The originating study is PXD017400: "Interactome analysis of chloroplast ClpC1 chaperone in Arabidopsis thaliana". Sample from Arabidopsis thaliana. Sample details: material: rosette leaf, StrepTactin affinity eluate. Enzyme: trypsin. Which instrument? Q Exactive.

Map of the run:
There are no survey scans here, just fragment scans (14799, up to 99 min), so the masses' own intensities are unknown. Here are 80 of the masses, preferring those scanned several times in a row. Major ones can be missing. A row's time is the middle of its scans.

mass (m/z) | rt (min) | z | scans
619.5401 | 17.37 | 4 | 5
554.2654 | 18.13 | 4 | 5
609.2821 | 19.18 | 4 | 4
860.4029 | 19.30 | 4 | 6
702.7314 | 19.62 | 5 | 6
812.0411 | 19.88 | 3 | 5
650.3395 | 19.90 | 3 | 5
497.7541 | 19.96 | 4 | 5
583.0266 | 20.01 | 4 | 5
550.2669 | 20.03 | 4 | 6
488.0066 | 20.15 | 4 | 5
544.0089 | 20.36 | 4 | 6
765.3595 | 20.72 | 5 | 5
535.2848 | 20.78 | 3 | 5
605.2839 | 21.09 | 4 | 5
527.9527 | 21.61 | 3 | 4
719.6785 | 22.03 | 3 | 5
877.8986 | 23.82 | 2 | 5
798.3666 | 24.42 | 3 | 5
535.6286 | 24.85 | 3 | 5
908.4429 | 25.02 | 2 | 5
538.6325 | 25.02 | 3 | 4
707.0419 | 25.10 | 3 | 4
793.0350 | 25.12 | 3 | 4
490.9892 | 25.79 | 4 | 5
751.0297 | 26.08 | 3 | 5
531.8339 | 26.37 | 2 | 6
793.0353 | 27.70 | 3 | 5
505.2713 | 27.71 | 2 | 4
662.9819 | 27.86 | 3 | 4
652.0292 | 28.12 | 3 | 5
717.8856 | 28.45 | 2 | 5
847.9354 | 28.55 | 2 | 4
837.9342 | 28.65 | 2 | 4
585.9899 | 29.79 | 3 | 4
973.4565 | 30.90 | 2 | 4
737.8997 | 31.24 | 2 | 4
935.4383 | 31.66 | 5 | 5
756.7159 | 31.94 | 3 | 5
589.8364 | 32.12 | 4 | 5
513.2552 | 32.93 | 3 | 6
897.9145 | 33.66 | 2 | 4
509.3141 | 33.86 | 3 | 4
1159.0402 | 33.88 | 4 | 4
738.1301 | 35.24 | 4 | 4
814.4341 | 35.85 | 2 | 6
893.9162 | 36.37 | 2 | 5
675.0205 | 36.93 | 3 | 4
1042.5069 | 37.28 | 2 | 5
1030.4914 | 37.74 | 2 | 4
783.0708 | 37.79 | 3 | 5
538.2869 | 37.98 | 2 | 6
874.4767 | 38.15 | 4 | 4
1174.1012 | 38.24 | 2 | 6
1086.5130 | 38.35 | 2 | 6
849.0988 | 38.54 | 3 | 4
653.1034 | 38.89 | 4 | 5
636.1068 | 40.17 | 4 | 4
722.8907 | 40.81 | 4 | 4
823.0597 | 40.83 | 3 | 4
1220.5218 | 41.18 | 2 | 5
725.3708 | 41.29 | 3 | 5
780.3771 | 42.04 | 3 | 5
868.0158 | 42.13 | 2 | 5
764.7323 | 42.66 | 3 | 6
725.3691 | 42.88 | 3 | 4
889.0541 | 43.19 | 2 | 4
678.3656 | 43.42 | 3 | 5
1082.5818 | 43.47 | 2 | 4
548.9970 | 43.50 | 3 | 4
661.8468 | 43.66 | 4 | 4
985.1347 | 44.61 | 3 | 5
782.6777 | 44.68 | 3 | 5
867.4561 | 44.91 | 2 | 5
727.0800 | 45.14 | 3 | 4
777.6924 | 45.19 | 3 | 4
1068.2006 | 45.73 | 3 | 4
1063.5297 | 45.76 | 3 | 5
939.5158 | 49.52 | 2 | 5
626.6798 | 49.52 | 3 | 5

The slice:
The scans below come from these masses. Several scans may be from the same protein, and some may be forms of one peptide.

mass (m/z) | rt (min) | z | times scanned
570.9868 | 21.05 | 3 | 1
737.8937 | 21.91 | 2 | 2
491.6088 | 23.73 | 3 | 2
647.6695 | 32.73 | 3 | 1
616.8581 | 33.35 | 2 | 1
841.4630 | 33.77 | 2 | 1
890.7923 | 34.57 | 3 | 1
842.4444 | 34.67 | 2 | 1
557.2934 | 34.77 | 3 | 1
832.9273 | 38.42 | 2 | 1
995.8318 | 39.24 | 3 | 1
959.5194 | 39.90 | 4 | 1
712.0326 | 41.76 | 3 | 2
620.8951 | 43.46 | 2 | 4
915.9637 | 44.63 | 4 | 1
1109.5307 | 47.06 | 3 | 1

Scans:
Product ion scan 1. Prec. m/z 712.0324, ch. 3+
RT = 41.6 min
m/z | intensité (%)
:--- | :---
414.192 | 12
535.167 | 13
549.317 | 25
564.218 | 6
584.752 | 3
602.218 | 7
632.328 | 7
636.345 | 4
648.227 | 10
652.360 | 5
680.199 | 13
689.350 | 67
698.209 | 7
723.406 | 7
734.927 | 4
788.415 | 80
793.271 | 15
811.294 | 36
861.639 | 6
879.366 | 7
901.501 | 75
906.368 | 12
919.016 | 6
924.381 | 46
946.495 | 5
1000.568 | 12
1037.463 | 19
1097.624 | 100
Marked peaks:
m/z 632.328: y6
m/z 689.350: y7
m/z 788.415: y8
m/z 901.501: y9
m/z 1000.568: y10
m/z 1097.624: y11
m/z 549.317: y11^2
m/z 648.227: b6
m/z 811.294: b7
m/z 924.381: b8
m/z 1037.463: b9
m/z 734.927: y14-18^2
m/z 906.368: b8-18
Suggested sequence: ISC(+57.02)DGDYLLPVIVGDAAVEK - very likely
Protein: Wound-responsive family protein (At5g66050, Q8GWL4)

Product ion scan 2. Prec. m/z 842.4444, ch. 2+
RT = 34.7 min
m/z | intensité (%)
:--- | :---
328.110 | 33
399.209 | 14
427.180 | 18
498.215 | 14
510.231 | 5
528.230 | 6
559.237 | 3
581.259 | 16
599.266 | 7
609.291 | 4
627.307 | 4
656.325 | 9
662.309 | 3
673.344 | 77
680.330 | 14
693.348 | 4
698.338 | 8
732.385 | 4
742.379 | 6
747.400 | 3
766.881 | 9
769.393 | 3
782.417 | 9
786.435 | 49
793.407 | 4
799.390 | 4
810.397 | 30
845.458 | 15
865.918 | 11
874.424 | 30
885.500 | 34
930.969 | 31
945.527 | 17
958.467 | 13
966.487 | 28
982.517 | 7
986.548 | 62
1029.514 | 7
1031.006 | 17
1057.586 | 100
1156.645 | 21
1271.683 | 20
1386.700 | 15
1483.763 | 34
Marked peaks:
m/z 673.344: y5
m/z 786.435: y6
m/z 885.500: y7
m/z 986.548: y8
m/z 1057.586: y9
m/z 1156.645: y10
m/z 1271.683: y11
m/z 1386.700: y12
m/z 1483.763: y13
m/z 742.379: y13^2
m/z 528.230: b5
m/z 627.307: b6
m/z 698.338: b7
m/z 799.390: b8
m/z 656.325: y5-17
m/z 769.393: y6-17
m/z 609.291: b6-18
m/z 680.330: b7-18
m/z 427.180: int(PDDV)
m/z 599.266: int(PDDVAT)
Suggested sequence: VTPDDVATVIPNC(+57.02)LR(+14.02) - very likely
Protein: Magnesium-chelatase subunit ChlI-1, chloroplastic (CHLI1, P16127)

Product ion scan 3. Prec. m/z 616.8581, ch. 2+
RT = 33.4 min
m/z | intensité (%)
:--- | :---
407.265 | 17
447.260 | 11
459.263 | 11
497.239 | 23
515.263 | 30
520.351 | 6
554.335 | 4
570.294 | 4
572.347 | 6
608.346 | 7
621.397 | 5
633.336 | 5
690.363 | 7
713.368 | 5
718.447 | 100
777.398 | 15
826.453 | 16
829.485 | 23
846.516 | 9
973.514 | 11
Marked peaks:
m/z 407.265: y3
m/z 520.351: y4
m/z 621.397: y5
m/z 718.447: y6
m/z 846.516: y7
m/z 515.263: b4
m/z 713.368: b6
m/z 826.453: b7
m/z 973.514: b8
m/z 829.485: y7-17
m/z 608.346: parent-17^2
m/z 459.263: int(PTIF)
m/z 572.347: int(PTIFL)
Suggested sequence: (-17.03)-QFKQPTIFLK - near certain
Protein: Wound-responsive family protein (At5g66050, Q8GWL4)

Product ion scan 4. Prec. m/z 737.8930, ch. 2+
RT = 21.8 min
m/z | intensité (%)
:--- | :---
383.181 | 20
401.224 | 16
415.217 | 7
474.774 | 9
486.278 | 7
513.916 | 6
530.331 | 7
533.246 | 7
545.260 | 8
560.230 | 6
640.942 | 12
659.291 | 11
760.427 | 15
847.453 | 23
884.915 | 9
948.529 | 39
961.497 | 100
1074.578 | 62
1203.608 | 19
Marked peaks:
m/z 530.331: y5
m/z 760.427: y7
m/z 847.453: y8
m/z 961.497: y9
m/z 1074.578: y10
m/z 415.217: int(ATEI)
Suggested sequence: VATEINSTEQVVGK - very likely
Protein: Magnesium-chelatase subunit ChlI-1, chloroplastic (CHLI1, P16127)

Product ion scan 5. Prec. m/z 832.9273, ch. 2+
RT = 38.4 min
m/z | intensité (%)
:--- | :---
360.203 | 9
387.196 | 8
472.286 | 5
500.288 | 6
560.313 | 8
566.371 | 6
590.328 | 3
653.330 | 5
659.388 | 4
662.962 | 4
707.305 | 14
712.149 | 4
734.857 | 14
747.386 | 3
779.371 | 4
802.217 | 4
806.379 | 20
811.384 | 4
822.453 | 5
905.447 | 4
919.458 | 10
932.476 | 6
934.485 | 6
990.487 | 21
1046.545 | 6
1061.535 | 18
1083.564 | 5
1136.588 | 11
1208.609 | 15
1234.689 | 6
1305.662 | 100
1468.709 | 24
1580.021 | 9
Marked peaks:
m/z 707.305: y6
m/z 806.379: y7
m/z 919.458: y8
m/z 990.487: y9
m/z 1061.535: y10
m/z 1208.609: y11
m/z 1305.662: y12
m/z 653.330: y12^2
m/z 1468.709: y13
m/z 734.857: y13^2
m/z 500.288: int(PFAAI)
Suggested sequence: PVYPFAAIVGQDEMK - near certain
Protein: Magnesium-chelatase subunit ChlI-1, chloroplastic (CHLI1, P16127) (or a close relative)

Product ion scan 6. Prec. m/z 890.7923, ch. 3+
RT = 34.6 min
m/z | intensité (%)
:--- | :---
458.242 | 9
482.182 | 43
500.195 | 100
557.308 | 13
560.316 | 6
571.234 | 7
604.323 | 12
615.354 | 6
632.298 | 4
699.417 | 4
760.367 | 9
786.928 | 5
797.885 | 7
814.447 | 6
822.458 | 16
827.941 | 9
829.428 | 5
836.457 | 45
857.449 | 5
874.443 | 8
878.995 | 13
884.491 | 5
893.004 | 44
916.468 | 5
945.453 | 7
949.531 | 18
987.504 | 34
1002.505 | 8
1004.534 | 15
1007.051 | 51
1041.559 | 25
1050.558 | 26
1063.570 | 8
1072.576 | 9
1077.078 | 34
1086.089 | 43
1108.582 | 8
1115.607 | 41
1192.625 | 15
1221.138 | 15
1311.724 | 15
Marked peaks:
m/z 500.195: y5
m/z 571.234: y6
m/z 604.323: b6
m/z 829.428: b8
m/z 916.468: b9
m/z 987.504: b10
m/z 1115.607: b11
m/z 1311.724: b13
m/z 786.928: b15^2
m/z 836.457: b16^2
m/z 893.004: b17^2
m/z 949.531: b18^2
m/z 1007.051: b19^2
m/z 1050.558: b20^2
m/z 1086.089: b21^2
m/z 482.182: y5-18
m/z 827.941: b16-17^2
m/z 884.491: b17-17^2
m/z 1041.559: b20-18^2
m/z 1077.078: b21-18^2
m/z 458.242: int(PVFN)
m/z 557.308: int(PVFNV)
Suggested sequence: IGYGGRPQSAKPVFNVILDSAPDGPD - near certain
Protein: Wound-responsive family protein (At5g66050, Q8GWL4)

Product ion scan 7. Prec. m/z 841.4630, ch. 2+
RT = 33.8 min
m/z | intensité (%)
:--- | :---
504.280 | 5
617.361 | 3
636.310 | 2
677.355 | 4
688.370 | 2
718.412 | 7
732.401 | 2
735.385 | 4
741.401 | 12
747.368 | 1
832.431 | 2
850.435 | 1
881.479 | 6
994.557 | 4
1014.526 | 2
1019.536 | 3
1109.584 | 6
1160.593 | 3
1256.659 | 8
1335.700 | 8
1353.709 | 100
Marked peaks:
m/z 504.280: y5
m/z 617.361: y6
m/z 718.412: y7
m/z 881.479: y8
m/z 994.557: y9
m/z 1109.584: y10
m/z 1256.659: y11
m/z 1353.709: y12
m/z 677.355: y12^2
m/z 741.401: y13^2
m/z 688.370: b6
m/z 1335.700: y12-18
m/z 732.401: y13-18^2
Suggested sequence: SLKPFDLYTIGNSVK - near certain
Protein: Pyruvate dehydrogenase E1 component subunit beta-3, chloroplastic (E1-BETA-2, O64688)

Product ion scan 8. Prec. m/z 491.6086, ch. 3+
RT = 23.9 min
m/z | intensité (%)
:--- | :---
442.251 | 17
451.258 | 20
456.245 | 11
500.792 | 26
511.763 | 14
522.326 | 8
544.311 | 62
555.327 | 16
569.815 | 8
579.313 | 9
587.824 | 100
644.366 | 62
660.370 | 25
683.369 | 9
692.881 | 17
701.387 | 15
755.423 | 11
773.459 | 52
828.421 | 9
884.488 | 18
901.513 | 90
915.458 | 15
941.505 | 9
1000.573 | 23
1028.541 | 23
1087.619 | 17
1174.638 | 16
Marked peaks:
m/z 660.370: y5
m/z 773.459: y6
m/z 901.513: y7
m/z 451.258: y7^2
m/z 1000.573: y8
m/z 500.792: y8^2
m/z 1087.619: y9
m/z 544.311: y9^2
m/z 1174.638: y10
m/z 587.824: y10^2
m/z 644.366: y11^2
m/z 701.387: y12^2
m/z 884.488: y7-17
m/z 442.251: y7-18^2
m/z 579.313: y10-17^2
m/z 692.881: y12-17^2
m/z 456.245: int(VQID)
Suggested sequence: ANLSSVQIDRELK - near certain
Protein: Magnesium-chelatase subunit ChlI-1, chloroplastic (CHLI1, P16127)

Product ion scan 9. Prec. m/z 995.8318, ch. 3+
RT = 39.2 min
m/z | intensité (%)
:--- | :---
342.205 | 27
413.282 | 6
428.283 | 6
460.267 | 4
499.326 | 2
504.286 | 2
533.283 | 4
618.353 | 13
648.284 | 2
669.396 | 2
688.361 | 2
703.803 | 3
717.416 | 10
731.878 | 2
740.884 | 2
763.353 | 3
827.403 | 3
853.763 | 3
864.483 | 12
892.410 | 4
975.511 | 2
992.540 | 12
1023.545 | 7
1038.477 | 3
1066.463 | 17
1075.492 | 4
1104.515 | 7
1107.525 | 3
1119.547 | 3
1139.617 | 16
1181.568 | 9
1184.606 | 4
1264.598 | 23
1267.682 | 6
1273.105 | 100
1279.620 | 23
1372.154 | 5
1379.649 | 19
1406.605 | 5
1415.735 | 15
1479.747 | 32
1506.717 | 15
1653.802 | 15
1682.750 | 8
Marked peaks:
m/z 618.353: y6
m/z 717.416: y7
m/z 864.483: y8
m/z 992.540: y9
m/z 1139.617: y10
m/z 1267.682: y11
m/z 1479.747: y13
m/z 1653.802: y14
m/z 827.403: y14^2
m/z 1075.492: y18^2
m/z 1273.105: y22^2
m/z 342.205: b3
m/z 1506.717: b13
m/z 975.511: y9-17
m/z 731.878: y13-17^2
m/z 1264.598: y22-17^2
m/z 533.283: int(PLQGH)
Suggested sequence: LLDVPLQGHTEEC(+71.04)PDQFQFVSAVVDK - toss-up
Protein: Wound-responsive family protein (At5g66050, Q8GWL4), if the peptide is right

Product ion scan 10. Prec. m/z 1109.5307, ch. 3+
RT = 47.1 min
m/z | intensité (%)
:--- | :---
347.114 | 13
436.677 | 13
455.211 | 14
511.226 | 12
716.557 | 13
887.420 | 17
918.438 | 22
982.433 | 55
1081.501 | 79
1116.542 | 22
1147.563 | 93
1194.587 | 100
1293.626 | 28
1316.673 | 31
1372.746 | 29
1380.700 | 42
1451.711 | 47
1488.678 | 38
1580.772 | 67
Marked peaks:
m/z 982.433: y8
m/z 1081.501: y9
m/z 1194.587: y10
m/z 1293.626: y11
m/z 1380.700: y12
m/z 1451.711: y13
m/z 1147.563: y20^2
m/z 347.114: b4
m/z 455.211: int(PDLE)
Suggested sequence: DGSSISGSGLGDPDLEFLQASVLVAETSM(+15.99)HYK - very likely
Protein: Wound-responsive family protein (At5g66050, Q8GWL4)

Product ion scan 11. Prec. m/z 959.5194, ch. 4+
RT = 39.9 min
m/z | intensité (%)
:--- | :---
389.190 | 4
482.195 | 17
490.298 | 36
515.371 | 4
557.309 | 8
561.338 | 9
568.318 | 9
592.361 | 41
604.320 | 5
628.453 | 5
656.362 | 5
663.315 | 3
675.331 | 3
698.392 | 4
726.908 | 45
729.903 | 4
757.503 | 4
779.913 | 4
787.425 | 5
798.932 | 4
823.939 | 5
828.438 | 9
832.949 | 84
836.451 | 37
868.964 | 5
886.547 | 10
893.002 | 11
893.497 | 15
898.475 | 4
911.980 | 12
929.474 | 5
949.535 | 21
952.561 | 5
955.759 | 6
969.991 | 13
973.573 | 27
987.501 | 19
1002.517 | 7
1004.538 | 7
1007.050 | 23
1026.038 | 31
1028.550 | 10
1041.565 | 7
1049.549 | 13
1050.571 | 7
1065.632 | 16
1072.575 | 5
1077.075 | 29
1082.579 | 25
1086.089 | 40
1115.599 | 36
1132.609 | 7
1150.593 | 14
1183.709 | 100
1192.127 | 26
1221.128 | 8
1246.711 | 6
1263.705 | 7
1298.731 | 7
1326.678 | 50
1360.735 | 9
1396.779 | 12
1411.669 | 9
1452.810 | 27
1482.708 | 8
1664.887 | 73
Against scan 6, this peptide measures about 1164.69 Da heavier. Shared peaks include that scan's b10, b11, b16^2, b17^2, b18^2, b19^2, b20^2 and b21^2. Moved by the same mass: that scan's y5 to 1664.887 (y15 here).
Marked peaks:
m/z 515.371: y4
m/z 628.453: y5
m/z 757.503: y6
m/z 886.547: y7
m/z 973.573: y8
m/z 1183.709: y10
m/z 592.361: y10^2
m/z 1298.731: y11
m/z 698.392: y12^2
m/z 1452.810: y13
m/z 726.908: y13^2
m/z 1664.887: y15
m/z 832.949: y15^2
m/z 911.980: y17^2
m/z 1026.038: y19^2
m/z 1082.579: y20^2
m/z 1360.735: y25^2
m/z 604.320: b6
m/z 987.501: b10
m/z 1115.599: b11
m/z 656.362: b13^2
m/z 729.903: b14^2
m/z 836.451: b16^2
m/z 893.002: b17^2
m/z 949.535: b18^2
m/z 1007.050: b19^2
m/z 1050.571: b20^2
m/z 1086.089: b21^2
m/z 1192.127: b23^2
m/z 1326.678: b26^2
m/z 823.939: y15-18^2
m/z 1041.565: b20-18^2
m/z 1077.075: b21-18^2
m/z 557.309: int(PVFNV)
m/z 893.497: b17^2 iso1
Suggested sequence: IGYGGRPQSAKPVFNVILDSAPDGPDPLSEELKLVR - near certain
Protein: Wound-responsive family protein (At5g66050, Q8GWL4)

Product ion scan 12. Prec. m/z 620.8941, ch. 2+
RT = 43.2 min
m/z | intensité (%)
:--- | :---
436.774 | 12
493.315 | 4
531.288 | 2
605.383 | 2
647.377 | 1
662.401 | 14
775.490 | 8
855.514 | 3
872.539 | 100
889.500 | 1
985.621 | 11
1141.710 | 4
Marked peaks:
m/z 605.383: y5
m/z 662.401: y6
m/z 775.490: y7
m/z 872.539: y8
m/z 436.774: y8^2
m/z 985.621: y9
m/z 493.315: y9^2
m/z 1141.710: y11
m/z 855.514: y8-17
Suggested sequence: VGVLPIGLGFLR - near certain
Protein: Wound-responsive family protein (At5g66050, Q8GWL4)

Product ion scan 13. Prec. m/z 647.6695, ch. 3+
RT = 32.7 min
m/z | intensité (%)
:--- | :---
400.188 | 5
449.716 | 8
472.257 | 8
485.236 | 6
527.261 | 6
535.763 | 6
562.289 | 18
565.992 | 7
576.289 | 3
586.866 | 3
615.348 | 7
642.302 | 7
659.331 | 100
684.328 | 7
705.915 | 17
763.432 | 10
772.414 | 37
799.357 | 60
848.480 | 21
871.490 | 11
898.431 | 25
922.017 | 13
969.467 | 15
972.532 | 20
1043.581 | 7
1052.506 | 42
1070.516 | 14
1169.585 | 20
Marked peaks:
m/z 659.331: y5
m/z 772.414: y6
m/z 871.490: y7
m/z 972.532: y8
m/z 1043.581: y9
m/z 472.257: b4
m/z 684.328: b6
m/z 799.357: b7
m/z 400.188: b7^2
m/z 898.431: b8
m/z 449.716: b8^2
m/z 969.467: b9
m/z 485.236: b9^2
m/z 1070.516: b10
m/z 535.763: b10^2
m/z 1169.585: b11
m/z 642.302: y5-17
m/z 1052.506: b10-18
m/z 576.289: b11-18^2
Suggested sequence: DRVTPDDVATVIPNC(+57.02)LR - near certain
Protein: Magnesium-chelatase subunit ChlI-1, chloroplastic (CHLI1, P16127)

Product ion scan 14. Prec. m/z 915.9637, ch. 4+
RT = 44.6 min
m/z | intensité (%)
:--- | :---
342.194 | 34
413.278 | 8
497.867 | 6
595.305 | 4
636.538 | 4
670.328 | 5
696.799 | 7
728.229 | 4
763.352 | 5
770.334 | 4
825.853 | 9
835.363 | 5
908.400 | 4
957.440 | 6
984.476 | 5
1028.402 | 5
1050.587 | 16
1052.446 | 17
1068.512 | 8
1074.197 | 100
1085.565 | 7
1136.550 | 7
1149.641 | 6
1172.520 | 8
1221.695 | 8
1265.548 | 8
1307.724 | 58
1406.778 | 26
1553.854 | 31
Marked peaks:
m/z 595.305: y5
m/z 1050.587: y9
m/z 1149.641: y10
m/z 1307.724: y12
m/z 1406.778: y13
m/z 1553.854: y14
m/z 1074.197: y28^3
m/z 908.400: b16-17^2
Suggested sequence: LLDVPLQGHTEEC(+57.02)PDQFQFVSAVVDKLGYEVK - toss-up
Protein: Wound-responsive family protein (At5g66050, Q8GWL4), if the peptide is right

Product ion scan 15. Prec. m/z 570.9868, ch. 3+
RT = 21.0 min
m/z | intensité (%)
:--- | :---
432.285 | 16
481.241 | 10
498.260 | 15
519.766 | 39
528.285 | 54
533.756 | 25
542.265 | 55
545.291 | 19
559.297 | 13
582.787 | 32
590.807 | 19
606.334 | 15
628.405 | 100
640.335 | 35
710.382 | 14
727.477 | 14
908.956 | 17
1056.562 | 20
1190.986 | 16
Marked peaks:
m/z 432.285: y4
m/z 628.405: y6
m/z 727.477: y7
m/z 542.265: b4
m/z 590.807: b10^2
m/z 640.335: b11^2
Suggested sequence: (+27.99)-ERVEKGEQVPVIATK - long shot
Protein: Magnesium-chelatase subunit ChlI-1, chloroplastic (CHLI1, P16127), if the peptide is right

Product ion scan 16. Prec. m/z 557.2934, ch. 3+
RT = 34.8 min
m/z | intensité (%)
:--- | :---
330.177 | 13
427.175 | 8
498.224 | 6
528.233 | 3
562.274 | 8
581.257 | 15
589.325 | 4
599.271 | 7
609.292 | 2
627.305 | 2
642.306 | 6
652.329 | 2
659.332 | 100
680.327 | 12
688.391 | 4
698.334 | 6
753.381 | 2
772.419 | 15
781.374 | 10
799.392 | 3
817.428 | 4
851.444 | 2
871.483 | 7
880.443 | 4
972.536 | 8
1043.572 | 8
Relative to scan 2, this peptide measures about 14.02 Da lighter. Shared peaks include that scan's b5, b6, b7 and b8. Shifted by that mass: scan 2's y5 to 659.332, y6 to 772.419, y7 to 871.483, y8 to 972.536, y9 to 1043.572.
Marked peaks:
m/z 562.274: y4
m/z 659.332: y5
m/z 330.177: y5^2
m/z 772.419: y6
m/z 871.483: y7
m/z 972.536: y8
m/z 1043.572: y9
m/z 528.233: b5
m/z 627.305: b6
m/z 698.334: b7
m/z 799.392: b8
m/z 642.306: y5-17
m/z 609.292: b6-18
m/z 680.327: b7-18
m/z 781.374: b8-18
m/z 880.443: b9-18
m/z 498.224: int(PDDVA)
m/z 599.271: int(PDDVAT)
Suggested sequence: VTPDDVATVIPNC(+57.02)LR - near certain
Protein: Magnesium-chelatase subunit ChlI-1, chloroplastic (CHLI1, P16127)

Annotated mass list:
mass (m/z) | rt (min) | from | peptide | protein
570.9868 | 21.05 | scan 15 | (+27.99)-ERVEKGEQVPVIATK (only a guess) | CHLI1, if the peptide is right
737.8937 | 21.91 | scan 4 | VATEINSTEQVVGK | CHLI1
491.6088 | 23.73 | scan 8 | ANLSSVQIDRELK | CHLI1
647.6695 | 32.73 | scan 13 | DRVTPDDVATVIPNC(+57.02)LR | CHLI1
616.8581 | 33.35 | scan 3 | (-17.03)-QFKQPTIFLK | Wound-responsive family protein (Q8GWL4)
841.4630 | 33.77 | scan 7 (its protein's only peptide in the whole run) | SLKPFDLYTIGNSVK | E1-BETA-2 (rests on one peptide)
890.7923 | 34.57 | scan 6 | IGYGGRPQSAKPVFNVILDSAPDGPD | Wound-responsive family protein (Q8GWL4)
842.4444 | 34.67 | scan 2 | VTPDDVATVIPNC(+57.02)LR(+14.02) | CHLI1
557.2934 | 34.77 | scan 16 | VTPDDVATVIPNC(+57.02)LR | CHLI1
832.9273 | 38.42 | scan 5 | PVYPFAAIVGQDEMK | CHLI1 (or a close relative)
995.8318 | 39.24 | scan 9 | LLDVPLQGHTEEC(+71.04)PDQFQFVSAVVDK (only a guess) | Wound-responsive family protein (Q8GWL4), if the peptide is right
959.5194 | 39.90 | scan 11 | IGYGGRPQSAKPVFNVILDSAPDGPDPLSEELKLVR | Wound-responsive family protein (Q8GWL4)
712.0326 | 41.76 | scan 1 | ISC(+57.02)DGDYLLPVIVGDAAVEK | Wound-responsive family protein (Q8GWL4)
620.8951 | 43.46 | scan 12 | VGVLPIGLGFLR | Wound-responsive family protein (Q8GWL4)
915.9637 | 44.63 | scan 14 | LLDVPLQGHTEEC(+57.02)PDQFQFVSAVVDKLGYEVK (uncertain) | Wound-responsive family protein (Q8GWL4), if the peptide is right
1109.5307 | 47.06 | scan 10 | DGSSISGSGLGDPDLEFLQASVLVAETSM(+15.99)HYK | Wound-responsive family protein (Q8GWL4)

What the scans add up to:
- Scans 1, 3, 6, 10, 11 and 12: 6 peptides of Wound-responsive family protein (At5g66050, Q8GWL4). These scans cover residues 67-98, 128-169 and 262-297 of its 340 residues. Scans 9 and 14 may belong here too.
- Scans 2, 4, 5, 8, 13 and 16: 5 peptides of Magnesium-chelatase subunit ChlI-1, chloroplastic (CHLI1, P16127). These scans cover residues 64-77, 86-100, 335-347 and 382-398 of its 424 residues. 1 of the peptides could also come from a close relative. Scan 15 may belong here too.